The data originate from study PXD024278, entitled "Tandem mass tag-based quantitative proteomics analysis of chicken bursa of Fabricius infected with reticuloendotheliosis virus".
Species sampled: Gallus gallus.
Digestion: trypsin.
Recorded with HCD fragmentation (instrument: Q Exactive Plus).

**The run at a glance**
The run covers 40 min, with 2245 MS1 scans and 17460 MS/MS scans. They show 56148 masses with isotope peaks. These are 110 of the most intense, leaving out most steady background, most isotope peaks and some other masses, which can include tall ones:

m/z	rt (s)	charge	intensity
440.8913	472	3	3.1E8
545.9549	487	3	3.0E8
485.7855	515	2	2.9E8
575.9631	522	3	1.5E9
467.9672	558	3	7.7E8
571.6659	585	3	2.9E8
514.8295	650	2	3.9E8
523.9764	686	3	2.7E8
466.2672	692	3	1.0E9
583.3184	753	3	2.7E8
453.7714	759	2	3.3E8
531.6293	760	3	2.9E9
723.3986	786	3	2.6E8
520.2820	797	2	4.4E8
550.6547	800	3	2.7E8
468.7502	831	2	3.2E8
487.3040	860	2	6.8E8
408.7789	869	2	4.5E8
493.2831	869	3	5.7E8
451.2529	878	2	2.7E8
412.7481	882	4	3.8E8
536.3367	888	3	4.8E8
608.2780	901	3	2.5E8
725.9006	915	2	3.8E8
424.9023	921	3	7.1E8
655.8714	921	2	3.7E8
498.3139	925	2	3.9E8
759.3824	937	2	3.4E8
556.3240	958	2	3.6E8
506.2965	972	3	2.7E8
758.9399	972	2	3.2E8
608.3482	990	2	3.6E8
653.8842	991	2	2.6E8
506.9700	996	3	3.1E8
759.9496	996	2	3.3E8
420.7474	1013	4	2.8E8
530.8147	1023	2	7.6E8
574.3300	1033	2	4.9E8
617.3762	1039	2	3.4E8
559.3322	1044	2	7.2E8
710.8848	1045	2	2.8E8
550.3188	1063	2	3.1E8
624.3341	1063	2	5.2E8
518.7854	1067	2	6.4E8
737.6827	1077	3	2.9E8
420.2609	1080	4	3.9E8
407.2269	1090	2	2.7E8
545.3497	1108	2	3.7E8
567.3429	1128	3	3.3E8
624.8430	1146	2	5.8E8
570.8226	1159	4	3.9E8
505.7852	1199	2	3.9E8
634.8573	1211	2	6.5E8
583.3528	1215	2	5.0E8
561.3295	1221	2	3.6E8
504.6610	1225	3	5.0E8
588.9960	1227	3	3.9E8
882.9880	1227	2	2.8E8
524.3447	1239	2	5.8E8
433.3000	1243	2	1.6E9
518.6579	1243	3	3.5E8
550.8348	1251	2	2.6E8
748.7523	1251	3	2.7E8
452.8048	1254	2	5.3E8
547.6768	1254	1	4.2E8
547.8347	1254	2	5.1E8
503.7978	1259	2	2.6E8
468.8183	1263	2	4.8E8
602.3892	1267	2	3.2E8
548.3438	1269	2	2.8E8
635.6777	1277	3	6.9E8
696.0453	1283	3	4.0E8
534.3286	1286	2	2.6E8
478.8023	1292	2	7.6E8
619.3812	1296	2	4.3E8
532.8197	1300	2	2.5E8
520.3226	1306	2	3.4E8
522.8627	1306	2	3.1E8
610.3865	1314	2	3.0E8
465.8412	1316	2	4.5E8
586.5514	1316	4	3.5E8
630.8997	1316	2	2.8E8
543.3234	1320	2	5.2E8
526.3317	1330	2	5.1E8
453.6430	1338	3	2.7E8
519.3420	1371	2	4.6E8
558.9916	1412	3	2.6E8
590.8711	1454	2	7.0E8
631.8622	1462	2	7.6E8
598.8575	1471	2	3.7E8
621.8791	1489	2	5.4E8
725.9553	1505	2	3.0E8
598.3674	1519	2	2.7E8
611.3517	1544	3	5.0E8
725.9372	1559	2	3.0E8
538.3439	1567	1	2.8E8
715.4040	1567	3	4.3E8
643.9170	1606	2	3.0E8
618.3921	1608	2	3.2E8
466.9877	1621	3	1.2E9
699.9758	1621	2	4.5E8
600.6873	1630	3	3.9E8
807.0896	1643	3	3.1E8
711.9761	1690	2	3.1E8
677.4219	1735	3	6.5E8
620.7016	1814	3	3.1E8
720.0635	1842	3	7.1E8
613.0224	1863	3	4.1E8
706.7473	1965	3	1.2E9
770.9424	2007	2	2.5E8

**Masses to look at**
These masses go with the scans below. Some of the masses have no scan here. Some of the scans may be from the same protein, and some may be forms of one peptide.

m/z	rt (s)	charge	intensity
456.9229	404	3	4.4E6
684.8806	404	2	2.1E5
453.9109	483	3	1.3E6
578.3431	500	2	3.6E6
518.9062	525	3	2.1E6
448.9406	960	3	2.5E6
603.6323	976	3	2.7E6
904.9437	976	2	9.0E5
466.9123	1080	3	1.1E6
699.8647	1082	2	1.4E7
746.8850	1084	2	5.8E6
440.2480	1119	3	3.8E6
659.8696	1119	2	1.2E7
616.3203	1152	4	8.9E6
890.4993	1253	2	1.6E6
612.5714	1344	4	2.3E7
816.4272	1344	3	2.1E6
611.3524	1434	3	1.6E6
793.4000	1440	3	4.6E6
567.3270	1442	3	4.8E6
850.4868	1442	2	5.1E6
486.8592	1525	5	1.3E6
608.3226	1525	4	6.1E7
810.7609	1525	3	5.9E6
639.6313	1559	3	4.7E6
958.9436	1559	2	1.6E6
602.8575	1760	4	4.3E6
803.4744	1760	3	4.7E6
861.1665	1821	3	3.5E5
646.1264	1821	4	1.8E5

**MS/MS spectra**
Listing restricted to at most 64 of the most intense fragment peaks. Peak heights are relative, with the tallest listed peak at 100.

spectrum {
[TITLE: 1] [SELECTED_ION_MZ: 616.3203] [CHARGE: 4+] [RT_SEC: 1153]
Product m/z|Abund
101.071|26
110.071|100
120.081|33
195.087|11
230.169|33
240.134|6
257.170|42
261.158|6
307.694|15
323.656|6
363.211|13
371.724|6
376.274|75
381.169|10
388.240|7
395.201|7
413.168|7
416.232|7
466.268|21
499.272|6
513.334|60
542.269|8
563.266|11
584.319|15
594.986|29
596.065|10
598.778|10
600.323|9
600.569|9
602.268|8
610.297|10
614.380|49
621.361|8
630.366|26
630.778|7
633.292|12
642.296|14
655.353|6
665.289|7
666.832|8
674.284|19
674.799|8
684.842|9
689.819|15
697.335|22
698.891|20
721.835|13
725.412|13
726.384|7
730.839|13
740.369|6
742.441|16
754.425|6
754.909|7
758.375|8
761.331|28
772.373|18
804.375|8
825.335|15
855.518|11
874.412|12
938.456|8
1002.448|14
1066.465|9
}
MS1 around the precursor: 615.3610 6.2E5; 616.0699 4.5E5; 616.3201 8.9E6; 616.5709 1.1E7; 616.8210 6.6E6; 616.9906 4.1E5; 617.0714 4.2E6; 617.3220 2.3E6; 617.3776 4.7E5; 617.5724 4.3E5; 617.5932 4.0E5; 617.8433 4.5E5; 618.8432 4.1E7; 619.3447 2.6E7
Best hit: (tmt)-GEM(ox)M(ox)DLQHGSLFLQTHK(tmt) - 0.99
Source protein: L-lactate dehydrogenase B chain (LDHB, P00337)
Ion assignments: 376.274 [y1 +K(tmt)], 513.334 [y2 +H], 257.170 [y2^2], 614.380 [y3 +T], 307.694 [y3^2], 742.441 [y4 +Q], 371.724 [y4^2], 855.518 [y5 +L], 630.366 [y9^2], 698.891 [y10^2 +H], 466.268 [y10^3], 416.232 [b2 +(tmt)-GE], 563.266 [b3 +M(ox)], 825.335 [b5 +M(ox)D], 1066.465 [b7 +LQ], 602.268 [b8^2 +H], 630.778 [b9^2 +G], 674.284 [b10^2 +S], 730.839 [b11^2 +L], 804.375 [b12^2 +F], 725.412 [y4-NH3], 363.211 [y4-NH3^2], 621.361 [y9-H2O^2], 754.425 [y11-NH3^2], 499.272 [b3-CH4SO], 761.331 [b5-CH4SO], 874.412 [b6-CH4SO], 665.289 [b10-H2O^2], 721.835 [b11-H2O^2], 388.240 [a2], 600.323 [p-CH4SO^4], 195.087 [internal HG], 261.158 [internal LF], 395.201 [internal HGSL], 101.071 [Imm-Q], 110.071 [Imm-H], 120.081 [Imm-F], 230.169 [intact tag], 600.569 [p-CH4SO^4 iso1]

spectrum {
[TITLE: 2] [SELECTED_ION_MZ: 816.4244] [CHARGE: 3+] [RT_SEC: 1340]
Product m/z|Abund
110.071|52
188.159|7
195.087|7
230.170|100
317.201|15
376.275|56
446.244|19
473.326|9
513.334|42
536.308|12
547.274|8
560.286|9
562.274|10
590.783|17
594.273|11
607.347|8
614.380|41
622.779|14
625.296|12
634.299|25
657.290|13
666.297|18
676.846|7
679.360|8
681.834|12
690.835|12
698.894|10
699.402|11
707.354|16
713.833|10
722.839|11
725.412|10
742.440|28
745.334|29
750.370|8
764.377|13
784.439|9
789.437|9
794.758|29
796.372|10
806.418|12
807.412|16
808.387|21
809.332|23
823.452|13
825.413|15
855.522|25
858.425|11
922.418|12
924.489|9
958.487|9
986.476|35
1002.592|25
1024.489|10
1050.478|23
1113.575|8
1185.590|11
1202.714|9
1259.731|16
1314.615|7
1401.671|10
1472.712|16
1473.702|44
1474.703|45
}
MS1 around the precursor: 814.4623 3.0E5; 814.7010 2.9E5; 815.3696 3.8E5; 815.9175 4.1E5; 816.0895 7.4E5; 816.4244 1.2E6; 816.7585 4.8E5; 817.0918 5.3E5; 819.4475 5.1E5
Best hit: (tmt)-GEMM(ox)DLQHGSLFLQTHK(tmt) as its M+1 isotope - 0.95
Source protein: L-lactate dehydrogenase B chain (LDHB, P00337)
Ion assignments: 376.275 [y1 +K(tmt)], 513.334 [y2 +H], 614.380 [y3 +T], 742.440 [y4 +Q], 855.522 [y5 +L], 1002.592 [y6 +F], 1202.714 [y8 +SL], 1259.731 [y9 +G], 698.894 [y10^2 +H], 547.274 [b3 +(tmt)-GEM], 809.332 [b5 +M(ox)D], 922.418 [b6 +L], 1050.478 [b7 +Q], 594.273 [b8^2 +H], 622.779 [b9^2 +G], 666.297 [b10^2 +S], 722.839 [b11^2 +L], 796.372 [b12^2 +F], 725.412 [y4-NH3], 745.334 [b5-CH4SO], 858.425 [b6-CH4SO], 986.476 [b7-CH4SO], 657.290 [b10-H2O^2], 713.833 [b11-H2O^2], 794.758 [p-CH4SO^3], 110.071 [Imm-H], 230.170 [intact tag], 699.402 [y10^2 iso1]

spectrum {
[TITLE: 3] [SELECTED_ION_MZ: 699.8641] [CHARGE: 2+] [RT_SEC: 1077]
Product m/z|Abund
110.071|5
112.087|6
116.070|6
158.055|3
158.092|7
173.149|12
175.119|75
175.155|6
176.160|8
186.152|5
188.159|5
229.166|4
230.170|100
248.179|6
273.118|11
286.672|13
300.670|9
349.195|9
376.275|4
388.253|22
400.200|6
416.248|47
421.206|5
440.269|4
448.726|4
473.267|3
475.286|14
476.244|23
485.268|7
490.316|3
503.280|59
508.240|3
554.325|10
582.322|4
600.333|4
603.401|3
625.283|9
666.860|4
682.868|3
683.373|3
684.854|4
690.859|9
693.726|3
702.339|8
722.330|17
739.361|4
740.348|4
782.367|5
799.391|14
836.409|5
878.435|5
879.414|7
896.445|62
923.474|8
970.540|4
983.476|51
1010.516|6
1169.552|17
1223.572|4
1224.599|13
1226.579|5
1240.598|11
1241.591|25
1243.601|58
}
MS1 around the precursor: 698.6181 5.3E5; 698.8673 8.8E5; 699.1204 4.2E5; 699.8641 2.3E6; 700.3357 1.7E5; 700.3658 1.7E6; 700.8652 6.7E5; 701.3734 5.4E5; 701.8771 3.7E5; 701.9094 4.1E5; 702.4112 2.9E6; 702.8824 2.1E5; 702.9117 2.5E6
Best hit: (tmt)-WSPPPESVDR - 0.99
Source protein: Collagen alpha-1(XII) chain (COL12A1, P13944)
Ion assignments: 175.119 [y1 +R], 476.244 [y4 +SVD], 702.339 [y6 +PE], 799.391 [y7 +P], 400.200 [y7^2], 896.445 [y8 +P], 448.726 [y8^2], 983.476 [y9 +S], 416.248 [b1 +(tmt)-W], 503.280 [b2 +S], 600.333 [b3 +P], 923.474 [b6 +PPE], 1010.516 [b7 +S], 1224.599 [b9 +VD], 158.092 [y1-NH3], 273.118 [y2-NH3], 782.367 [y7-NH3], 878.435 [y8-H2O], 879.414 [y8-NH3], 485.268 [b2-H2O], 582.322 [b3-H2O], 388.253 [a1], 475.286 [a2], 690.859 [p-H2O^2], 421.206 [internal PPPE], 508.240 [internal PPPES], 625.283 [internal PPESVD], 112.087 [Imm-R-NH3], 230.170 [intact tag]

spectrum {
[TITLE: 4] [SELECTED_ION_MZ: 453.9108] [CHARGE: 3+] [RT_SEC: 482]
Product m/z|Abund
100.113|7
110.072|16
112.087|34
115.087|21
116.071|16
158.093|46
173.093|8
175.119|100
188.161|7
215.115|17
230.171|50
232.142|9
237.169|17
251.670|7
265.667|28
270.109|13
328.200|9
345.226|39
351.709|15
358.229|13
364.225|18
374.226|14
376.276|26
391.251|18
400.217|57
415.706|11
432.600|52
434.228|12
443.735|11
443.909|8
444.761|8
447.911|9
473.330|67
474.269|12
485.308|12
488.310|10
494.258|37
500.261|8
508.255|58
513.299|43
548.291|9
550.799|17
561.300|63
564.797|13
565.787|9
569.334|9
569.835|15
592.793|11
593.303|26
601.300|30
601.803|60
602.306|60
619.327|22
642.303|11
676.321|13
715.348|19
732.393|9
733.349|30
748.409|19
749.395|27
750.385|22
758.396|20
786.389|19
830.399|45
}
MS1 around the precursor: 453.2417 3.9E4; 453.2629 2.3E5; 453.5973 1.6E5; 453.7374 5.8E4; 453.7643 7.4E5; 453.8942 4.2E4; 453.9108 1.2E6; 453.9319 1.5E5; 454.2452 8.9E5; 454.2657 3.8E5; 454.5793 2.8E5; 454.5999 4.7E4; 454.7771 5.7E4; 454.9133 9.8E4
Best hit: (tmt)-GSRPGDSELGR - 0.99
Source protein: Nucleolar protein 4 like (NOL4L, A0A1D5P4K7)
Ion assignments: 175.119 [y1 +R], 232.142 [y2 +G], 345.226 [y3 +L], 474.269 [y4 +E], 561.300 [y5 +S], 676.321 [y6 +D], 733.349 [y7 +G], 830.399 [y8 +P], 415.706 [y8^2], 374.226 [b2 +(tmt)-GS], 265.667 [b3^2 +R], 400.217 [b6^2 +PGD], 443.735 [b7^2 +S], 508.255 [b8^2 +E], 564.797 [b9^2 +L], 593.303 [b10^2 +G], 158.093 [y1-NH3], 215.115 [y2-NH3], 328.200 [y3-NH3], 715.348 [y7-H2O], 513.299 [b3-NH3], 447.911 [p-H2O^3], 270.109 [internal PGD], 112.087 [Imm-R-NH3], 230.171 [intact tag]

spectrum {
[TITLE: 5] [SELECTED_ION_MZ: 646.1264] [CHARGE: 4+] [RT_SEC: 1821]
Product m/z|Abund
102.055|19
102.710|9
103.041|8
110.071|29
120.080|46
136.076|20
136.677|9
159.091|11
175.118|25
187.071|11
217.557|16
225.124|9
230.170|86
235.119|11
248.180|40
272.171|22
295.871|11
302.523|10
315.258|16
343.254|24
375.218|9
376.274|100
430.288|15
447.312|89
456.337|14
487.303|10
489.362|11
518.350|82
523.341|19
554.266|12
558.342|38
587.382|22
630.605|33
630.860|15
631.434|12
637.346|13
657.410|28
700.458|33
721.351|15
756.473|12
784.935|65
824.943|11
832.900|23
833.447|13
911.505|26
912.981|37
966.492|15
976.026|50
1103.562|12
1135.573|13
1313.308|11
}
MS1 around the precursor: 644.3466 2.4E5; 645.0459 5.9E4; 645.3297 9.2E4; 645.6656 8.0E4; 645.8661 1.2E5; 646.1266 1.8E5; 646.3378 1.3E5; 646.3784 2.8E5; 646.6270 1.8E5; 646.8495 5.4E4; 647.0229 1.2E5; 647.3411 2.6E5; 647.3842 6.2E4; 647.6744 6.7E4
Best hit: (tmt)-IIMIVTDGRPQDPVGEIAAK(tmt) - 0.99
Source protein: Matrilin 2 (MATN2, A0A8V0YIR4)
Ion assignments: 376.274 [y1 +K(tmt)], 447.312 [y2 +A], 518.350 [y3 +A], 631.434 [y4 +I], 343.254 [b1 +(tmt)-I], 456.337 [b2 +I], 587.382 [b3 +M], 700.458 [b4 +I], 784.935 [b12^2], 911.505 [b15^2 +PVG], 976.026 [b16^2 +E], 430.288 [y2-NH3], 824.943 [b13-NH3^2], 315.258 [a1], 187.071 [internal GE], 102.055 [Imm-E], 230.170 [intact tag]

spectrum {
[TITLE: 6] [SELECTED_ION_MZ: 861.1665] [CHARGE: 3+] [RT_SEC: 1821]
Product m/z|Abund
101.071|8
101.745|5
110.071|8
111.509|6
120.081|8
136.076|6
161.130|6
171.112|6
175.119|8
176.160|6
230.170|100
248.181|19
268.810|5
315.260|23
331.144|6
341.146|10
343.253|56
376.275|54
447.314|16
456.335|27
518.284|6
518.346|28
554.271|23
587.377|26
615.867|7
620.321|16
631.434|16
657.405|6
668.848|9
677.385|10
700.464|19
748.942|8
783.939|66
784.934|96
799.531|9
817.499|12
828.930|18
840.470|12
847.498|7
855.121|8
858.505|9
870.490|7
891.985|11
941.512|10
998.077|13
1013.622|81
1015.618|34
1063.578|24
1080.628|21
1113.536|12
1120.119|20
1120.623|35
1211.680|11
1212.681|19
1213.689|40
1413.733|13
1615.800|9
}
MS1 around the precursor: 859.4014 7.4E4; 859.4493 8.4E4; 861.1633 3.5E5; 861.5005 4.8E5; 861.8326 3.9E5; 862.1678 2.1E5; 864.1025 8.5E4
The same neutral mass as scan 5, at another charge and at about the same time. The peaks in common include scan 5's b2, b3, b4, b12^2, y1, y2, y3 and y4.
Best hit: (tmt)-IIMIVTDGRPQDPVGEIAAK(tmt) - 0.99
Source protein: Matrilin 2 (MATN2, A0A8V0YIR4)
Ion assignments: 376.275 [y1 +K(tmt)], 447.314 [y2 +A], 518.346 [y3 +A], 631.434 [y4 +I], 817.499 [y6 +GE], 1013.622 [y8 +PV], 677.385 [y11^2 +PQD], 783.939 [y13^2 +GR], 891.985 [y15^2 +TD], 941.512 [y16^2 +V], 998.077 [y17^2 +I], 1063.578 [y18^2 +M], 1120.119 [y19^2 +I], 343.253 [b1 +(tmt)-I], 456.335 [b2 +I], 587.377 [b3 +M], 700.464 [b4 +I], 799.531 [b5 +V], 1015.618 [b7 +TD], 784.934 [b12^2], 1211.680 [b9-NH3], 315.260 [a1], 341.146 [internal PQD], 101.071 [Imm-Q], 230.170 [intact tag], 1120.623 [y19^2 iso1]

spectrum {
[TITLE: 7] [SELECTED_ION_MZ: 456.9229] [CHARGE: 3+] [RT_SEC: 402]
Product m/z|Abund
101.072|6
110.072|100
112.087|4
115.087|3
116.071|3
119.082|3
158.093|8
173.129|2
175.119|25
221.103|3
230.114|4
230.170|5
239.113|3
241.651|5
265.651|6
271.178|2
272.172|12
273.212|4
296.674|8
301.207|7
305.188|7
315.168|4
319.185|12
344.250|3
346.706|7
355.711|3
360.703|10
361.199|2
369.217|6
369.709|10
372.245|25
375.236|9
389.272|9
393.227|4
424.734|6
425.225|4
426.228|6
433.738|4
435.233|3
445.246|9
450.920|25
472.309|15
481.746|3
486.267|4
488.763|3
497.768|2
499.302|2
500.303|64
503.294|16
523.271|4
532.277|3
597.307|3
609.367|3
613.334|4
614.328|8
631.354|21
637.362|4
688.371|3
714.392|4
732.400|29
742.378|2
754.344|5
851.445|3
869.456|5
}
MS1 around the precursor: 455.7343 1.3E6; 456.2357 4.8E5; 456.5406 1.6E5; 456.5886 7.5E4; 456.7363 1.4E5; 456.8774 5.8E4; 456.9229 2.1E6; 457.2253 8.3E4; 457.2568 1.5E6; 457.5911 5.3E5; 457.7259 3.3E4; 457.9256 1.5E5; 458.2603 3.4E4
Best hit: (tmt)-AAQHTQQSIR - 0.99
Source protein: Cyclin-A2 (CCNA2, P43449)
Ion assignments: 175.119 [y1 +R], 375.236 [y3 +SI], 503.294 [y4 +Q], 631.354 [y5 +Q], 732.400 [y6 +T], 869.456 [y7 +H], 435.233 [y7^2], 301.207 [b1 +(tmt)-A], 372.245 [b2 +A], 500.303 [b3 +Q], 637.362 [b4 +H], 319.185 [b4^2], 369.709 [b5^2 +T], 433.738 [b6^2 +Q], 497.768 [b7^2 +Q], 158.093 [y1-NH3], 271.178 [y2-NH3], 486.267 [y4-NH3], 614.328 [y5-NH3], 714.392 [y6-H2O], 851.445 [y7-H2O], 426.228 [y7-H2O^2], 360.703 [b5-H2O^2], 361.199 [b5-NH3^2], 424.734 [b6-H2O^2], 425.225 [b6-NH3^2], 488.763 [b7-H2O^2], 532.277 [b8-H2O^2], 273.212 [a1], 344.250 [a2], 472.309 [a3], 609.367 [a4], 450.920 [p-H2O^3], 221.103 [internal HT-H2O], 230.114 [internal TQ], 239.113 [internal HT], 101.072 [Imm-Q], 110.072 [Imm-H], 112.087 [Imm-R-NH3], 230.170 [intact tag]

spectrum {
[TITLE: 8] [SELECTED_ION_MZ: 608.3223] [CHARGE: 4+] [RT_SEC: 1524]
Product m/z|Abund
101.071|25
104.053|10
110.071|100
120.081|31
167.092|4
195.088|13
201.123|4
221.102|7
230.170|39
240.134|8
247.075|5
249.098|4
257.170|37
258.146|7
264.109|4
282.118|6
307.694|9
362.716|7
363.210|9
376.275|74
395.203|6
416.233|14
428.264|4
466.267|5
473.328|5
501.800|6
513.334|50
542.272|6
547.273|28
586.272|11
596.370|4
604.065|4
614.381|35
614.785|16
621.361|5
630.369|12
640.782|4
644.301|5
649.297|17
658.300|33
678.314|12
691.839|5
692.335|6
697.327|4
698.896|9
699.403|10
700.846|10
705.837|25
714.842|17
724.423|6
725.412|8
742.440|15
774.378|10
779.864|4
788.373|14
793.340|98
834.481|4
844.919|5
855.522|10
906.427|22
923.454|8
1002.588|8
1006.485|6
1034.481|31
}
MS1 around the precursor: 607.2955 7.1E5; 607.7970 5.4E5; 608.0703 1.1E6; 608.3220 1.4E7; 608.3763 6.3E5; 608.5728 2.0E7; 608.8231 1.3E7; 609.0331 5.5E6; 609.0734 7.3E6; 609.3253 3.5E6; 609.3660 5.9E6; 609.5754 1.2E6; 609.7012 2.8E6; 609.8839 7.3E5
Against scan 1, the neutral mass is about 31.99 Da lighter. The peaks in common include scan 1's y2^2, y3, y3^2, y4, y5, y9^2, y10^2 and y10^3. Shifted by that mass, divided by the ion's charge: that scan's b5 to 793.340, b7 to 1034.481, b8^2 to 586.272, b9^2 to 614.785, b10^2 to 658.300.
Best hit: (tmt)-GEMMDLQHGSLFLQTHK(tmt) - 0.99
Source protein: L-lactate dehydrogenase B chain (LDHB, P00337)
Ion assignments: 376.275 [y1 +K(tmt)], 513.334 [y2 +H], 257.170 [y2^2], 614.381 [y3 +T], 307.694 [y3^2], 742.440 [y4 +Q], 855.522 [y5 +L], 428.264 [y5^2], 1002.588 [y6 +F], 501.800 [y6^2], 630.369 [y9^2 +GSL], 698.896 [y10^2 +H], 466.267 [y10^3], 416.233 [b2 +(tmt)-GE], 547.273 [b3 +M], 678.314 [b4 +M], 793.340 [b5 +D], 906.427 [b6 +L], 1034.481 [b7 +Q], 586.272 [b8^2 +H], 614.785 [b9^2 +G], 658.300 [b10^2 +S], 714.842 [b11^2 +L], 788.373 [b12^2 +F], 844.919 [b13^2 +L], 596.370 [y3-H2O], 724.423 [y4-H2O], 725.412 [y4-NH3], 362.716 [y4-H2O^2], 363.210 [y4-NH3^2], 621.361 [y9-H2O^2], 649.297 [b10-H2O^2], 705.837 [b11-H2O^2], 779.864 [b12-NH3^2], 1006.485 [a7], 604.065 [p-NH3^4], 167.092 [internal HG-CO], 195.088 [internal HG], 201.123 [internal SL], 240.134 [internal GSL-H2O], 247.075 [internal MD], 258.146 [internal GSL], 264.109 [internal HGS-H2O], 282.118 [internal HGS], 395.203 [internal HGSL], 101.071 [Imm-Q], 104.053 [Imm-M], 110.071 [Imm-H], 120.081 [Imm-F], 230.170 [intact tag], 699.403 [y10^2 iso1]

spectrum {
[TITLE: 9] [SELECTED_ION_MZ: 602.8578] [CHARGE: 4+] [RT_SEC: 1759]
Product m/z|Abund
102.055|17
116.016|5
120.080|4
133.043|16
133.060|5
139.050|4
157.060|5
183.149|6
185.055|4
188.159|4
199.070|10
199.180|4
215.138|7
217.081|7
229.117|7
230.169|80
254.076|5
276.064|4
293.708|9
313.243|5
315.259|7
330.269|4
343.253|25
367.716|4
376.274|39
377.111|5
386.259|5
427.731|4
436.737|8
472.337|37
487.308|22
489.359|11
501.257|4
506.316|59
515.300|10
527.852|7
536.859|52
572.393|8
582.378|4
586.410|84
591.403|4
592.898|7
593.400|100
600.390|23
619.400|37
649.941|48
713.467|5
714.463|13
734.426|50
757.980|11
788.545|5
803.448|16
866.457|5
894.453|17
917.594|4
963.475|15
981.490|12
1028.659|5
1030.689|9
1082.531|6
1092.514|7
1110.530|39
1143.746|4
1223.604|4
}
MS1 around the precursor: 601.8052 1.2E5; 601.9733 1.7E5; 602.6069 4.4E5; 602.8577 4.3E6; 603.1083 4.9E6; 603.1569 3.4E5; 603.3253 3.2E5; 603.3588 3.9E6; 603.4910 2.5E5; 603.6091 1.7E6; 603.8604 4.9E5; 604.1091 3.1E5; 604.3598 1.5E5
Best hit: (tmt)-IYIDC(cam)SEILEK(tmt)PIK(tmt) - 0.99
Source protein: Collagen alpha-1(XII) chain (COL12A1, P13944)
Ion assignments: 376.274 [y1 +K(tmt)], 489.359 [y2 +I], 586.410 [y3 +P], 293.708 [y3^2], 472.337 [y4^2 +K(tmt)], 536.859 [y5^2 +E], 593.400 [y6^2 +L], 649.941 [y7^2 +I], 714.463 [y8^2 +E], 757.980 [y9^2 +S], 343.253 [b1 +(tmt)-I], 506.316 [b2 +Y], 619.400 [b3 +I], 734.426 [b4 +D], 894.453 [b5 +C(cam)], 981.490 [b6 +S], 1110.530 [b7 +E], 1223.604 [b8 +I], 527.852 [y5-H2O^2], 963.475 [b6-H2O], 1092.514 [b7-H2O], 315.259 [a1], 591.403 [a3], 866.457 [a5], 1082.531 [a7], 199.070 [internal SE-H2O], 217.081 [internal SE], 229.117 [internal ID], 276.064 [internal DC(cam)], 377.111 [internal C(cam)SE], 487.308 [internal EK(tmt)], 582.378 [internal LEK(tmt)-H2O], 600.390 [internal LEK(tmt)], 102.055 [Imm-E], 133.043 [Imm-C(cam)], 230.169 [intact tag]

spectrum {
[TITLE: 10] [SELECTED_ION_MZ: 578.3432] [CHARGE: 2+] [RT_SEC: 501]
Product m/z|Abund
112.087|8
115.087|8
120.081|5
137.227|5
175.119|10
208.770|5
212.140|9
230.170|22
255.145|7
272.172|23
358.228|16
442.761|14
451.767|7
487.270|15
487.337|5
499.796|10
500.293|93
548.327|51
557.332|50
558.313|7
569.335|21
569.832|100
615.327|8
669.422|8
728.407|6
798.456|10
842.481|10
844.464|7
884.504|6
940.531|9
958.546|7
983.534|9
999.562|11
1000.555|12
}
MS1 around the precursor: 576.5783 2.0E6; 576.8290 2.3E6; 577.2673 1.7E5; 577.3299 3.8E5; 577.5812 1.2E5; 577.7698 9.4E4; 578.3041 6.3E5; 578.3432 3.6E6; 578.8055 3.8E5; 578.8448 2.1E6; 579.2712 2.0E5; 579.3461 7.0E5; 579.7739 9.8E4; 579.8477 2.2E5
Best hit: (tmt)-QEAGLRPR - 0.99
Source protein: Collagen alpha-1(XII) chain (COL12A1, P13944)
Ion assignments: 175.119 [y1 +R], 272.172 [y2 +P], 669.422 [y6], 798.456 [y7 +E], 358.228 [b1 +(tmt)-Q], 487.270 [b2 +E], 558.313 [b3 +A], 615.327 [b4 +G], 728.407 [b5 +L], 884.504 [b6 +R], 442.761 [b6^2], 255.145 [y2-NH3], 569.335 [p-H2O^2], 569.832 [p-NH3^2], 112.087 [Imm-R-NH3], 230.170 [intact tag]

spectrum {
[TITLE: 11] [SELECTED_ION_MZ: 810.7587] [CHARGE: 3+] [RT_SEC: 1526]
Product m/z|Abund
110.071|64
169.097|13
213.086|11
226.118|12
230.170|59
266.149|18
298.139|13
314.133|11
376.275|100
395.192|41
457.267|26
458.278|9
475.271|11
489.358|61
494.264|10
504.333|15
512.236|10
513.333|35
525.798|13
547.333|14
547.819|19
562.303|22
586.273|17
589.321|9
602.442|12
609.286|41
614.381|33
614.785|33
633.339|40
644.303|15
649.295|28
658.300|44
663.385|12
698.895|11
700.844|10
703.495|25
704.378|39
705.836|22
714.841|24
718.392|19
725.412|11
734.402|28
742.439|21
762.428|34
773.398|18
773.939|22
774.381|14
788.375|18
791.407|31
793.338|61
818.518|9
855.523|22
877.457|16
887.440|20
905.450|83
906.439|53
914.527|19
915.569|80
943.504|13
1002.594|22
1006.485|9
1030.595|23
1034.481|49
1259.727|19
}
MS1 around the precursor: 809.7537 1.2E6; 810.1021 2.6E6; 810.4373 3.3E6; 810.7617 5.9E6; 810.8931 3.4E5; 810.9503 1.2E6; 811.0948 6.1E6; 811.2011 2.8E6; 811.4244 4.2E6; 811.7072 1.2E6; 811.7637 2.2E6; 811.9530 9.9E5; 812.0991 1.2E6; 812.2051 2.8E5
The same neutral mass as scan 8, at another charge and at about the same time. Recurring here: scan 8's b12^2, y1, y2, y3, y4, y5, y6 and y10^2.
Best hit: (tmt)-GEMMDLQHGSLFLQTHK(tmt) - 0.99
Source protein: L-lactate dehydrogenase B chain (LDHB, P00337)
Ion assignments: 376.275 [y1 +K(tmt)], 513.333 [y2 +H], 614.381 [y3 +T], 742.439 [y4 +Q], 855.523 [y5 +L], 1002.594 [y6 +F], 1259.727 [y9 +GSL], 698.895 [y10^2 +H], 793.338 [b5], 1034.481 [b7 +LQ], 586.273 [b8^2 +H], 614.785 [b9^2 +G], 658.300 [b10^2 +S], 714.841 [b11^2 +L], 788.375 [b12^2 +F], 725.412 [y4-NH3], 649.295 [b10-H2O^2], 705.836 [b11-H2O^2], 1006.485 [a7], 110.071 [Imm-H], 230.170 [intact tag]

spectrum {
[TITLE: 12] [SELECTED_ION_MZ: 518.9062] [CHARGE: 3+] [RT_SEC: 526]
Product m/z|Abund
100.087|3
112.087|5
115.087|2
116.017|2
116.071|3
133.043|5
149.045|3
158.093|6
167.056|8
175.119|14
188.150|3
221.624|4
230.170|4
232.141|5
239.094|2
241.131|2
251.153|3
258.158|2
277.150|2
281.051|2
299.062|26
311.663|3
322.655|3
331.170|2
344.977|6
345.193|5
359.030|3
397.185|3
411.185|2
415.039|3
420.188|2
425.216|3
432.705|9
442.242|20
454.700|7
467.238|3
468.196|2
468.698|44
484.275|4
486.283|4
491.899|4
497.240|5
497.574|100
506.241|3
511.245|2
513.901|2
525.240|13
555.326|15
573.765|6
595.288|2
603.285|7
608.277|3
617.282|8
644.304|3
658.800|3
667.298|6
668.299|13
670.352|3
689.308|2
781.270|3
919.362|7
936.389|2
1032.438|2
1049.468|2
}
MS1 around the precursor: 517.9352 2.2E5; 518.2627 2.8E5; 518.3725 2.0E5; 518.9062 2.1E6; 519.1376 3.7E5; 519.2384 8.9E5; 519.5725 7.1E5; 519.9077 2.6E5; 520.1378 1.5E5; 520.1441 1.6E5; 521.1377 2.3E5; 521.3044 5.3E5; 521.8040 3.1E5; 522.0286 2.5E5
Best hit: (tmt)-DRC(cam)C(cam)DLPSM(ox)R - 0.99
Source protein: Collagen alpha-1(XII) chain (COL12A1, P13944)
Ion assignments: 175.119 [y1 +R], 506.241 [y4 +PSM(ox)], 345.193 [b1 +(tmt)-D], 251.153 [b2^2 +R], 331.170 [b3^2 +C(cam)], 411.185 [b4^2 +C(cam)], 936.389 [b5 +D], 468.698 [b5^2], 1049.468 [b6 +L], 525.240 [b6^2], 573.765 [b7^2 +P], 617.282 [b8^2 +S], 158.093 [y1-NH3], 258.158 [y2-CH4SO], 442.242 [y4-CH4SO], 555.326 [y5-CH4SO], 670.352 [y6-CH4SO], 484.275 [b2-NH3], 644.304 [b3-NH3], 322.655 [b3-NH3^2], 919.362 [b5-NH3], 1032.438 [b6-NH3], 608.277 [b8-H2O^2], 497.574 [p-CH4SO^3], 112.087 [Imm-R-NH3], 133.043 [Imm-C(cam)], 230.170 [intact tag]

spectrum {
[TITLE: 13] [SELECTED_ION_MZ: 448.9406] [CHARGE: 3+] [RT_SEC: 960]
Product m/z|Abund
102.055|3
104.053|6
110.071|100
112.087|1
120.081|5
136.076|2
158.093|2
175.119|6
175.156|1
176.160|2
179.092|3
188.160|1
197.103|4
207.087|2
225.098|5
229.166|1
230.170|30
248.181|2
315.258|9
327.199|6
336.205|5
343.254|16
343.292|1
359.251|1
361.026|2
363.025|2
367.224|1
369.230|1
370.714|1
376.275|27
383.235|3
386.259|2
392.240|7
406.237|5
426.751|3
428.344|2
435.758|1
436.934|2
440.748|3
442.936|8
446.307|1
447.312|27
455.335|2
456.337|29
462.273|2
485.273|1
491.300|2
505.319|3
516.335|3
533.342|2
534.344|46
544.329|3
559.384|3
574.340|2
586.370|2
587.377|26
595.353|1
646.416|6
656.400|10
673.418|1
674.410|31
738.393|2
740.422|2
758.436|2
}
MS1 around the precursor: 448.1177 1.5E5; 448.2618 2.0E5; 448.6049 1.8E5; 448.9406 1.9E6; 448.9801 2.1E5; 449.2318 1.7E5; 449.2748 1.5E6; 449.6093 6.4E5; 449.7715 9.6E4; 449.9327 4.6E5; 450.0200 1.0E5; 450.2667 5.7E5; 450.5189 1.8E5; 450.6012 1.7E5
Best hit: (tmt)-ILMSHSAK(tmt) - 0.99
Source protein: inositol-polyphosphate 5-phosphatase (INPP5A, A0A1D5PX66)
Ion assignments: 376.275 [y1 +K(tmt)], 447.312 [y2 +A], 534.344 [y3 +S], 336.205 [y4^2 +H], 758.436 [y5 +S], 343.254 [b1 +(tmt)-I], 456.337 [b2 +L], 587.377 [b3 +M], 674.410 [b4 +S], 406.237 [b5^2 +H], 485.273 [b7^2 +SA], 359.251 [y1-NH3], 516.335 [y3-H2O], 327.199 [y4-H2O^2], 740.422 [y5-H2O], 370.714 [y5-H2O^2], 656.400 [b4-H2O], 440.748 [b6-H2O^2], 315.258 [a1], 428.344 [a2], 559.384 [a3], 646.416 [a4], 442.936 [p-H2O^3], 197.103 [internal SH-CO], 207.087 [internal SH-H2O], 225.098 [internal SH], 104.053 [Imm-M], 110.071 [Imm-H], 230.170 [intact tag]

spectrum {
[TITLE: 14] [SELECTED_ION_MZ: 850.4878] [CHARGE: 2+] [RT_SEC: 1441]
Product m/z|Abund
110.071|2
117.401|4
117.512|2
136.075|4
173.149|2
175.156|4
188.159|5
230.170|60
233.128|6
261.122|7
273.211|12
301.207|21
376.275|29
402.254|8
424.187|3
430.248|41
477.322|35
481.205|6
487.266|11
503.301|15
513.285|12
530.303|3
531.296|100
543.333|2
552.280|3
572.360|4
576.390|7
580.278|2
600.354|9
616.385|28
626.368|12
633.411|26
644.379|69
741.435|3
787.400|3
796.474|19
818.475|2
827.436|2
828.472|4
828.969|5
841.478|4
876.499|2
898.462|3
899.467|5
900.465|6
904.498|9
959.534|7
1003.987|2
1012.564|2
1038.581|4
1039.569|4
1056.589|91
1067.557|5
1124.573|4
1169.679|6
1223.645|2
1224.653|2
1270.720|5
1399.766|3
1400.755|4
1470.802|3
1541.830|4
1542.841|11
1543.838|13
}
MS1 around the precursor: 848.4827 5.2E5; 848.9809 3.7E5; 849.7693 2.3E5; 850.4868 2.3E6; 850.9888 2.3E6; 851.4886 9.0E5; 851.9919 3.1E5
Best hit: (tmt)-AETIPYYGVTK(tmt) - 0.99
Source protein: Growth hormone inducible transmembrane protein (GHITM, A0A8V0Y8R9)
Ion assignments: 376.275 [y1 +K(tmt)], 477.322 [y2 +T], 576.390 [y3 +V], 633.411 [y4 +G], 796.474 [y5 +Y], 959.534 [y6 +Y], 1056.589 [y7 +P], 1169.679 [y8 +I], 1270.720 [y9 +T], 1399.766 [y10 +E], 301.207 [b1 +(tmt)-A], 430.248 [b2 +E], 531.296 [b3 +T], 644.379 [b4 +I], 741.435 [b5 +P], 904.498 [b6 +Y], 1067.557 [b7 +Y], 1124.573 [b8 +G], 1223.645 [b9 +V], 616.385 [y4-NH3], 1038.581 [y7-H2O], 1039.569 [y7-NH3], 513.285 [b3-H2O], 626.368 [b4-H2O], 273.211 [a1], 402.254 [a2], 503.301 [a3], 876.499 [a6], 841.478 [p-H2O^2], 233.128 [internal PY-CO], 261.122 [internal PY], 424.187 [internal PYY], 481.205 [internal PYYG], 580.278 [internal PYYGV], 136.075 [Imm-Y], 230.170 [intact tag], 1224.653 [b9 iso1]

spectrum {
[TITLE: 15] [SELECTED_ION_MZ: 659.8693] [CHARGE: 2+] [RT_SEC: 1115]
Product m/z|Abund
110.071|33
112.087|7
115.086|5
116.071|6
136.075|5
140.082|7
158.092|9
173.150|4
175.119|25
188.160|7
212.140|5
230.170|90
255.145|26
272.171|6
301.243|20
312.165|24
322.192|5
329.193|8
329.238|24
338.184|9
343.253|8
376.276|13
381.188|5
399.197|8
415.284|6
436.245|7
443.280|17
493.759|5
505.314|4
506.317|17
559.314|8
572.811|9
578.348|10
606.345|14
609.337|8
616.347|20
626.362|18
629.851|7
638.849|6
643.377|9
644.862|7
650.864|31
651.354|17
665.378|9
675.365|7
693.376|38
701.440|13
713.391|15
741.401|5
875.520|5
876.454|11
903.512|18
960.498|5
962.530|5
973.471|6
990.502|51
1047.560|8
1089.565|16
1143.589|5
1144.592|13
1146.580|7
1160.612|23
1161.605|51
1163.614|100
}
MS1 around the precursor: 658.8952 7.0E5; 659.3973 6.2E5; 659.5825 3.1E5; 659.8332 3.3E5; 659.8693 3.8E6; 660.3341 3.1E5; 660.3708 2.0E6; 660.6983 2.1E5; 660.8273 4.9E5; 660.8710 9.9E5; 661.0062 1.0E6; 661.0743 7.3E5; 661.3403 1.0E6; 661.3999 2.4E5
Best hit: (tmt)-VNYSPLSGPR - 0.99
Source protein: Collagen alpha-1(XII) chain (COL12A1, P13944)
Ion assignments: 175.119 [y1 +R], 272.171 [y2 +P], 329.193 [y3 +G], 626.362 [y6 +PLS], 713.391 [y7 +S], 876.454 [y8 +Y], 990.502 [y9 +N], 329.238 [b1 +(tmt)-V], 443.280 [b2 +N], 606.345 [b3 +Y], 693.376 [b4 +S], 903.512 [b6 +PL], 1047.560 [b8 +SG], 158.092 [y1-NH3], 255.145 [y2-NH3], 312.165 [y3-NH3], 399.197 [y4-NH3], 609.337 [y6-NH3], 973.471 [y9-NH3], 675.365 [b4-H2O], 301.243 [a1], 415.284 [a2], 578.348 [a3], 665.378 [a4], 875.520 [a6], 650.864 [p-H2O^2], 651.354 [p-NH3^2], 112.087 [Imm-R-NH3], 136.075 [Imm-Y], 230.170 [intact tag]

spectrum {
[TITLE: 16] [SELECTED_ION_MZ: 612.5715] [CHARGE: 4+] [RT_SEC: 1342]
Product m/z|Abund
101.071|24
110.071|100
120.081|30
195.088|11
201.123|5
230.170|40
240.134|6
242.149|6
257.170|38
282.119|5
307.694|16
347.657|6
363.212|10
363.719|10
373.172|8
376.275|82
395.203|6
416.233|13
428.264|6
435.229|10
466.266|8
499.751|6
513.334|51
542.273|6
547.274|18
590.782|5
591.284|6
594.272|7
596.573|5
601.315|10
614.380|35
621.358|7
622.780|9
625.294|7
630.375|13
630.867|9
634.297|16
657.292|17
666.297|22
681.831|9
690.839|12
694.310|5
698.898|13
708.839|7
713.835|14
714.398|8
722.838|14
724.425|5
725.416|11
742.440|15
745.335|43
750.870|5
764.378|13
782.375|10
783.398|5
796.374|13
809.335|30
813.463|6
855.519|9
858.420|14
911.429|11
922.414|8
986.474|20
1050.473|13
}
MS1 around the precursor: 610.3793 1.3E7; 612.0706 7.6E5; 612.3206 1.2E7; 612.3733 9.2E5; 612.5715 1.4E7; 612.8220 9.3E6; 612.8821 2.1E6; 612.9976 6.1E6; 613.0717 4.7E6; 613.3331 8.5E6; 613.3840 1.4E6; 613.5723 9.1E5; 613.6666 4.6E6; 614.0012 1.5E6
Best hit: (tmt)-GEMM(ox)DLQHGSLFLQTHK(tmt) as its M+1 isotope - 0.98
Source protein: L-lactate dehydrogenase B chain (LDHB, P00337)
Ion assignments: 376.275 [y1 +K(tmt)], 513.334 [y2 +H], 257.170 [y2^2], 614.380 [y3 +T], 307.694 [y3^2], 742.440 [y4 +Q], 855.519 [y5 +L], 428.264 [y5^2], 698.898 [y10^2], 466.266 [y10^3], 416.233 [b2 +(tmt)-GE], 547.274 [b3 +M], 694.310 [b4 +M(ox)], 809.335 [b5 +D], 922.414 [b6 +L], 1050.473 [b7 +Q], 594.272 [b8^2 +H], 622.780 [b9^2 +G], 666.297 [b10^2 +S], 722.838 [b11^2 +L], 796.374 [b12^2 +F], 724.425 [y4-H2O], 725.416 [y4-NH3], 363.212 [y4-NH3^2], 621.358 [y9-H2O^2], 745.335 [b5-CH4SO], 858.420 [b6-CH4SO], 986.474 [b7-CH4SO], 657.292 [b10-H2O^2], 713.835 [b11-H2O^2], 195.088 [internal HG], 201.123 [internal SL], 242.149 [internal LQ], 282.119 [internal HGS], 395.203 [internal HGSL], 101.071 [Imm-Q], 110.071 [Imm-H], 120.081 [Imm-F], 230.170 [intact tag]

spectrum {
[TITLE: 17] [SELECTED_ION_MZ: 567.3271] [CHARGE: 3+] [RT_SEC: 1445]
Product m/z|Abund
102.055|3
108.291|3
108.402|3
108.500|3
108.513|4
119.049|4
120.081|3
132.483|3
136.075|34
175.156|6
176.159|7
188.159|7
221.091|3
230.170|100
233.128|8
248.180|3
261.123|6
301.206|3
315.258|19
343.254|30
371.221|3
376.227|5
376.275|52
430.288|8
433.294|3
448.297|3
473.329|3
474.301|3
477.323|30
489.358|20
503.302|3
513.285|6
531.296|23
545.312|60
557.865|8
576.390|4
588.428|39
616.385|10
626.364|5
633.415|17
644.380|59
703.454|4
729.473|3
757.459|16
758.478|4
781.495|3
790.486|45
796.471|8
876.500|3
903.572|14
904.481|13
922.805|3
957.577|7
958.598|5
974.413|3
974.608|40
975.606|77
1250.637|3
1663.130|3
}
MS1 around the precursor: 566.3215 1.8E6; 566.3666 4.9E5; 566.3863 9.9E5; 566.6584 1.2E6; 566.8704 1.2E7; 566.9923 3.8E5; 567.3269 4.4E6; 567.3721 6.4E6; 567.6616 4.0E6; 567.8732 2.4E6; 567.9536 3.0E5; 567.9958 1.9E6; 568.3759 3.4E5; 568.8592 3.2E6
Same neutral mass as scan 14, in a different charge state and at about the same time. Shared peaks include that scan's b1, b3, b4, y1, y2, y3, y4 and y5.
Best hit: (tmt)-AETIPYYGVTK(tmt) - 0.99
Source protein: Growth hormone inducible transmembrane protein (GHITM, A0A8V0Y8R9)
Ion assignments: 376.275 [y1 +K(tmt)], 477.323 [y2 +T], 576.390 [y3 +V], 633.415 [y4 +G], 796.471 [y5 +Y], 301.206 [b1 +(tmt)-A], 531.296 [b3 +ET], 644.380 [b4 +I], 616.385 [y4-NH3], 513.285 [b3-H2O], 626.364 [b4-H2O], 503.302 [a3], 102.055 [Imm-E], 136.075 [Imm-Y], 230.170 [intact tag]

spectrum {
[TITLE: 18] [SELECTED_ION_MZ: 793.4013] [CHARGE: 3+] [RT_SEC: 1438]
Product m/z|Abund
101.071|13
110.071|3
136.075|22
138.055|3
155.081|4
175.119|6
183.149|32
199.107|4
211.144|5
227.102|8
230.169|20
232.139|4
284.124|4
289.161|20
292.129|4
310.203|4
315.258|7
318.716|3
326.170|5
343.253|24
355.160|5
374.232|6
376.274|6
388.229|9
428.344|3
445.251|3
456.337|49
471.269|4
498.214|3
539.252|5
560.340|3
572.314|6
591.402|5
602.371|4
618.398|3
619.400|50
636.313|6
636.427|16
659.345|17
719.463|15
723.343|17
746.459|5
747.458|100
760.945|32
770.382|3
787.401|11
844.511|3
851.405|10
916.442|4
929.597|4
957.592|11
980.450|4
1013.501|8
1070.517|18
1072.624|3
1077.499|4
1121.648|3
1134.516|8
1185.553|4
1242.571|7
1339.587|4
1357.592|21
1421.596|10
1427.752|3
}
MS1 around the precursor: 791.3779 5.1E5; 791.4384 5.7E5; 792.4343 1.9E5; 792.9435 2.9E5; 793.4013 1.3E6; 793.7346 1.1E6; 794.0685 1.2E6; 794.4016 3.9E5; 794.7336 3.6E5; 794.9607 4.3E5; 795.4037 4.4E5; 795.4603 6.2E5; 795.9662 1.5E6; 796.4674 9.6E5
Best hit: (tmt)-IIYQPIN(deam)GDGPEQSTM(ox)VGGR - 0.98
Source protein: Collagen alpha-1(XII) chain (COL12A1, P13944)
Ion assignments: 175.119 [y1 +R], 232.139 [y2 +G], 289.161 [y3 +G], 388.229 [y4 +V], 636.313 [y6 +TM(ox)], 723.343 [y7 +S], 851.405 [y8 +Q], 980.450 [y9 +E], 1077.499 [y10 +P], 539.252 [y10^2], 1134.516 [y11 +G], 1421.596 [y14 +N(deam)GD], 343.253 [b1 +(tmt)-I], 456.337 [b2 +I], 619.400 [b3 +Y], 747.458 [b4 +Q], 844.511 [b5 +P], 957.592 [b6 +I], 1072.624 [b7 +N(deam)], 471.269 [y5-CH4SO], 572.314 [y6-CH4SO], 659.345 [y7-CH4SO], 916.442 [y9-CH4SO], 1013.501 [y10-CH4SO], 1070.517 [y11-CH4SO], 1185.553 [y12-CH4SO], 1242.571 [y13-CH4SO], 1357.592 [y14-CH4SO], 315.258 [a1], 428.344 [a2], 591.402 [a3], 719.463 [a4], 929.597 [a6], 787.401 [p-H2O^3], 155.081 [internal GP], 183.149 [internal PI-CO], 199.107 [internal PE-CO], 211.144 [internal PI], 227.102 [internal PE], 284.124 [internal GPE], 292.129 [internal YQ], 326.170 [internal PIN(deam)], 355.160 [internal PEQ], 101.071 [Imm-Q], 136.075 [Imm-Y], 230.169 [intact tag]

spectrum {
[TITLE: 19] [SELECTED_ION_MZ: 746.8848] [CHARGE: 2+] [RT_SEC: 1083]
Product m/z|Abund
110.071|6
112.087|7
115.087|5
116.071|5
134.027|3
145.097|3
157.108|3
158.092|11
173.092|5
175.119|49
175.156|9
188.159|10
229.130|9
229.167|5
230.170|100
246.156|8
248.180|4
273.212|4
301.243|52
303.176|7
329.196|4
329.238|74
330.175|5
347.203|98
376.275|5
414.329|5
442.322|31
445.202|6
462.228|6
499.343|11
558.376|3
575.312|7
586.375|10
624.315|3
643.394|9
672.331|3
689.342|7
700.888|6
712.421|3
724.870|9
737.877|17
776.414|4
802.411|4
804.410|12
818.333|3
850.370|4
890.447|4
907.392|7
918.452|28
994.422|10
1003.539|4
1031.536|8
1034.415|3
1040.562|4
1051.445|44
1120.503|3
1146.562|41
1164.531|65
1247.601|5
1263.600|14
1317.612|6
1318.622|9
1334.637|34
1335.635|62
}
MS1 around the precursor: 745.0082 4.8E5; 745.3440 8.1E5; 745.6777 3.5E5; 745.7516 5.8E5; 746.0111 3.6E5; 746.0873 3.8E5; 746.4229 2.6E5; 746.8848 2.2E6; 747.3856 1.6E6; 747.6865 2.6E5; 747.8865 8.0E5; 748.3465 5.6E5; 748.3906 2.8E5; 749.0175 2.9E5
Best hit: (tmt)-VIGSGC(cam)N(deam)LDTAR - 0.98
Source protein: L-lactate dehydrogenase B chain (LDHB, P00337)
Ion assignments: 175.119 [y1 +R], 246.156 [y2 +A], 347.203 [y3 +T], 462.228 [y4 +D], 575.312 [y5 +L], 850.370 [y7 +C(cam)N(deam)], 907.392 [y8 +G], 994.422 [y9 +S], 1051.445 [y10 +G], 1164.531 [y11 +I], 329.238 [b1 +(tmt)-V], 442.322 [b2 +I], 499.343 [b3 +G], 586.375 [b4 +S], 643.394 [b5 +G], 918.452 [b7 +C(cam)N(deam)], 1031.536 [b8 +L], 1146.562 [b9 +D], 1247.601 [b10 +T], 157.108 [y1-H2O], 158.092 [y1-NH3], 229.130 [y2-NH3], 329.196 [y3-H2O], 330.175 [y3-NH3], 445.202 [y4-NH3], 672.331 [y6-H2O], 1034.415 [y10-NH3], 301.243 [a1], 414.329 [a2], 558.376 [a4], 1003.539 [a8], 737.877 [p-H2O^2], 145.097 [internal TA-CO], 173.092 [internal TA], 112.087 [Imm-R-NH3], 230.170 [intact tag]

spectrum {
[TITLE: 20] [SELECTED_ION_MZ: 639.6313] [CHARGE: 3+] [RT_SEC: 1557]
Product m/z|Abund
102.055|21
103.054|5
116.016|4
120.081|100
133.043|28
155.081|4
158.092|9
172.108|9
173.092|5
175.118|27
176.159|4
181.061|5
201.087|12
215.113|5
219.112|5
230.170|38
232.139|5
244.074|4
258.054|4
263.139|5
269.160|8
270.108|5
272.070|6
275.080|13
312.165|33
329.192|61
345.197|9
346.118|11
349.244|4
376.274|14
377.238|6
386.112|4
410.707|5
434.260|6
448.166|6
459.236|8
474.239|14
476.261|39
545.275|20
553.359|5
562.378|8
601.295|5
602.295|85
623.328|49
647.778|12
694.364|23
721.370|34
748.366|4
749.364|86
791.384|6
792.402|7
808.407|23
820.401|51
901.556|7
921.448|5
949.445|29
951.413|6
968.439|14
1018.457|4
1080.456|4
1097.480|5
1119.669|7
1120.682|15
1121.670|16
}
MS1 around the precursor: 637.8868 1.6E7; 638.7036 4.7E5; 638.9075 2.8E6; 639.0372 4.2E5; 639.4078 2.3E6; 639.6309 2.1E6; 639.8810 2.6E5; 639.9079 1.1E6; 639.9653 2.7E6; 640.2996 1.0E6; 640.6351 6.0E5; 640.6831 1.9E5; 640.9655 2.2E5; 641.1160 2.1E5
Best hit: (tmt)-DEAGFAEC(cam)NAFFPGR - 0.99
Source protein: Endonuclease domain containing 1 (ENDOD1, A0A8V0Y2I3)
Ion assignments: 175.118 [y1 +R], 232.139 [y2 +G], 329.192 [y3 +P], 476.261 [y4 +F], 623.328 [y5 +F], 312.165 [y5^2], 694.364 [y6 +A], 808.407 [y7 +N], 968.439 [y8 +C(cam)], 1097.480 [y9 +E], 345.197 [b1 +(tmt)-D], 474.239 [b2 +E], 545.275 [b3 +A], 602.295 [b4 +G], 749.364 [b5 +F], 820.401 [b6 +A], 949.445 [b7 +E], 158.092 [y1-NH3], 215.113 [y2-NH3], 459.236 [y4-NH3], 791.384 [y7-NH3], 951.413 [y8-NH3], 1080.456 [y9-NH3], 721.370 [a5], 792.402 [a6], 921.448 [a7], 155.081 [internal PG], 173.092 [internal EA-CO], 201.087 [internal EA], 219.112 [internal FA], 275.080 [internal C(cam)N], 346.118 [internal C(cam)NA], 102.055 [Imm-E], 120.081 [Imm-F], 133.043 [Imm-C(cam)], 230.170 [intact tag]

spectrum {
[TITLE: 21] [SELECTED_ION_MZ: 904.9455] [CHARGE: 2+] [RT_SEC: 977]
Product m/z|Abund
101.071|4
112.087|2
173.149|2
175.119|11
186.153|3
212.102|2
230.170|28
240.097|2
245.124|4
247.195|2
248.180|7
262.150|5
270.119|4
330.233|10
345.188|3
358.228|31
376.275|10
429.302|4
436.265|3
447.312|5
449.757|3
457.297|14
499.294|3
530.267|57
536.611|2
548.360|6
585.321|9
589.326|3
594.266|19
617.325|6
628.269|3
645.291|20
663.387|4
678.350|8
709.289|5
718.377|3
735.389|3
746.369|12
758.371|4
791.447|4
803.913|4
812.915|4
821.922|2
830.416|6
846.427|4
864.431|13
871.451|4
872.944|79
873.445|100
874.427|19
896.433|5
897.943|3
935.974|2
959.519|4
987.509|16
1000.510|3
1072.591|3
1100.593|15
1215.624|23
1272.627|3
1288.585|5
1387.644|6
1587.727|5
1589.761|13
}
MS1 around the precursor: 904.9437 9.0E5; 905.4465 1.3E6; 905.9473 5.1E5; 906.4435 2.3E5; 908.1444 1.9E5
Best hit: (tmt)-QVC(cam)EQLIN(deam)GQM(ox)SR - 0.99
Source protein: Collagen alpha-1(XII) chain (COL12A1, P13944)
Ion assignments: 175.119 [y1 +R], 262.150 [y2 +S], 594.266 [y5 +GQM(ox)], 709.289 [y6 +N(deam)], 358.228 [b1 +(tmt)-Q], 457.297 [b2 +V], 617.325 [b3 +C(cam)], 746.369 [b4 +E], 874.427 [b5 +Q], 987.509 [b6 +L], 1100.593 [b7 +I], 1215.624 [b8 +N(deam)], 245.124 [y2-NH3], 345.188 [y3-CH4SO], 530.267 [y5-CH4SO], 645.291 [y6-CH4SO], 758.371 [y7-CH4SO], 1288.585 [y11-CH4SO], 330.233 [a1], 429.302 [a2], 589.326 [a3], 718.377 [a4], 846.427 [a5], 959.519 [a6], 872.944 [p-CH4SO^2], 896.433 [p-NH3^2], 101.071 [Imm-Q], 112.087 [Imm-R-NH3], 230.170 [intact tag], 873.445 [p-CH4SO^2 iso1]

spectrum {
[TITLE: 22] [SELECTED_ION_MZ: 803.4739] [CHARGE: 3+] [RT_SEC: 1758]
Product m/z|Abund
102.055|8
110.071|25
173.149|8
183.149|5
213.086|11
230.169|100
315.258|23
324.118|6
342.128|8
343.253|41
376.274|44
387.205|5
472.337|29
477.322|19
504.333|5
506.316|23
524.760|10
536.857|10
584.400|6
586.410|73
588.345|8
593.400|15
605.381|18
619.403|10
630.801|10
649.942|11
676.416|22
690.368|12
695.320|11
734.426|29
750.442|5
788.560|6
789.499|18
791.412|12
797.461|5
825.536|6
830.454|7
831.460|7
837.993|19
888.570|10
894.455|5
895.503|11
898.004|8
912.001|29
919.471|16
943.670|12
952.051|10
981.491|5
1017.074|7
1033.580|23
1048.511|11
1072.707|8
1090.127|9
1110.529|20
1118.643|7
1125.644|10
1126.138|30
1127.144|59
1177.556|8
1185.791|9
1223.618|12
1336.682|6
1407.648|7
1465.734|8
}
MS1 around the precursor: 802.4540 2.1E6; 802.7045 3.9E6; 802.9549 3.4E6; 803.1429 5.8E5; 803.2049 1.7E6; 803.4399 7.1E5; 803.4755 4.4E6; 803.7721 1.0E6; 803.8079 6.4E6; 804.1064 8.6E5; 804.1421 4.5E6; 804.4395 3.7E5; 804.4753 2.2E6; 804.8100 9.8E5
The same neutral mass as scan 9, at another charge and at about the same time. The peaks in common include scan 9's b7, b8, y1, y3, y4^2, y5^2, y6^2 and y7^2.
Best hit: (tmt)-IYIDC(cam)SEILEK(tmt)PIK(tmt) - 0.99
Source protein: Collagen alpha-1(XII) chain (COL12A1, P13944)
Ion assignments: 376.274 [y1 +K(tmt)], 586.410 [y3 +PI], 943.670 [y4 +K(tmt)], 472.337 [y4^2], 1072.707 [y5 +E], 536.857 [y5^2], 1185.791 [y6 +L], 593.400 [y6^2], 649.942 [y7^2 +I], 837.993 [y10^2 +C(cam)SE], 895.503 [y11^2 +D], 952.051 [y12^2 +I], 1033.580 [y13^2 +Y], 343.253 [b1 +(tmt)-I], 506.316 [b2 +Y], 619.403 [b3 +I], 734.426 [b4 +D], 894.455 [b5 +C(cam)], 981.491 [b6 +S], 1110.529 [b7 +E], 1223.618 [b8 +I], 1465.734 [b10 +LE], 912.001 [b11^2 +K(tmt)], 1017.074 [b13^2 +PI], 584.400 [y6-H2O^2], 315.258 [a1], 797.461 [p-H2O^3], 102.055 [Imm-E], 230.169 [intact tag]

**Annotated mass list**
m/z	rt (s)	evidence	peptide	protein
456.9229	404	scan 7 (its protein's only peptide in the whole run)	(tmt)-AAQHTQQSIR	CCNA2 (rests on one peptide)
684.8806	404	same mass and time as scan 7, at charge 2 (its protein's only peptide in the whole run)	(tmt)-AAQHTQQSIR	CCNA2 (rests on one peptide)
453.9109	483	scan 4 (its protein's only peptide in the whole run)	(tmt)-GSRPGDSELGR	NOL4L (rests on one peptide)
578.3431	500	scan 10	(tmt)-QEAGLRPR	COL12A1
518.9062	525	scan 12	(tmt)-DRC(cam)C(cam)DLPSM(ox)R	COL12A1
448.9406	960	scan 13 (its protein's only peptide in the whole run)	(tmt)-ILMSHSAK(tmt)	INPP5A (rests on one peptide)
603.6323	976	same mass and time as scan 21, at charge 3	(tmt)-QVC(cam)EQLIN(deam)GQM(ox)SR	COL12A1
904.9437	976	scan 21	(tmt)-QVC(cam)EQLIN(deam)GQM(ox)SR	COL12A1
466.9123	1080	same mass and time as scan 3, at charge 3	(tmt)-WSPPPESVDR	COL12A1
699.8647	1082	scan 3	(tmt)-WSPPPESVDR	COL12A1
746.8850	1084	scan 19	(tmt)-VIGSGC(cam)N(deam)LDTAR	LDHB
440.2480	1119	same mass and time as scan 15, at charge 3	(tmt)-VNYSPLSGPR	COL12A1
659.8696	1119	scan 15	(tmt)-VNYSPLSGPR	COL12A1
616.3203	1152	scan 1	(tmt)-GEM(ox)M(ox)DLQHGSLFLQTHK(tmt)	LDHB
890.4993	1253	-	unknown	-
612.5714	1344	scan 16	(tmt)-GEMM(ox)DLQHGSLFLQTHK(tmt) as its M+1 isotope	LDHB
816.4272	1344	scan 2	(tmt)-GEMM(ox)DLQHGSLFLQTHK(tmt) as its M+1 isotope	LDHB
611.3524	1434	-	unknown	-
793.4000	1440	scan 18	(tmt)-IIYQPIN(deam)GDGPEQSTM(ox)VGGR	COL12A1
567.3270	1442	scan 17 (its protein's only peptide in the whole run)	(tmt)-AETIPYYGVTK(tmt)	GHITM (rests on one peptide)
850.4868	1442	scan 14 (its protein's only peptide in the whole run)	(tmt)-AETIPYYGVTK(tmt)	GHITM (rests on one peptide)
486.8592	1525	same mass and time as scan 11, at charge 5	(tmt)-GEMMDLQHGSLFLQTHK(tmt)	LDHB
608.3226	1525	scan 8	(tmt)-GEMMDLQHGSLFLQTHK(tmt)	LDHB
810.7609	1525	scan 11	(tmt)-GEMMDLQHGSLFLQTHK(tmt)	LDHB
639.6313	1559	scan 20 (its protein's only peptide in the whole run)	(tmt)-DEAGFAEC(cam)NAFFPGR	ENDOD1 (rests on one peptide)
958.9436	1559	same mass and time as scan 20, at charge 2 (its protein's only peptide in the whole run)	(tmt)-DEAGFAEC(cam)NAFFPGR	ENDOD1 (rests on one peptide)
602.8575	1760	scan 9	(tmt)-IYIDC(cam)SEILEK(tmt)PIK(tmt)	COL12A1
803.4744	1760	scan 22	(tmt)-IYIDC(cam)SEILEK(tmt)PIK(tmt)	COL12A1
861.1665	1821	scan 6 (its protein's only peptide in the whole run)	(tmt)-IIMIVTDGRPQDPVGEIAAK(tmt)	MATN2 (rests on one peptide)
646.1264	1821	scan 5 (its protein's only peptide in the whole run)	(tmt)-IIMIVTDGRPQDPVGEIAAK(tmt)	MATN2 (rests on one peptide)

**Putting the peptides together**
- Scans 1, 2, 8, 11, 16 and 19: 2 peptides of L-lactate dehydrogenase B chain (LDHB, P00337). These scans cover residues 60-76 and 158-169 of its 333 residues.
- Scans 3, 9, 10, 12, 15, 18, 21 and 22: 7 peptides of Collagen alpha-1(XII) chain (COL12A1, P13944). These scans cover residues 1292-1299, 1405-1414, 1789-1808, 1970-1979, 2666-2679, 2722-2731 and 2914-2926 of its 3124 residues.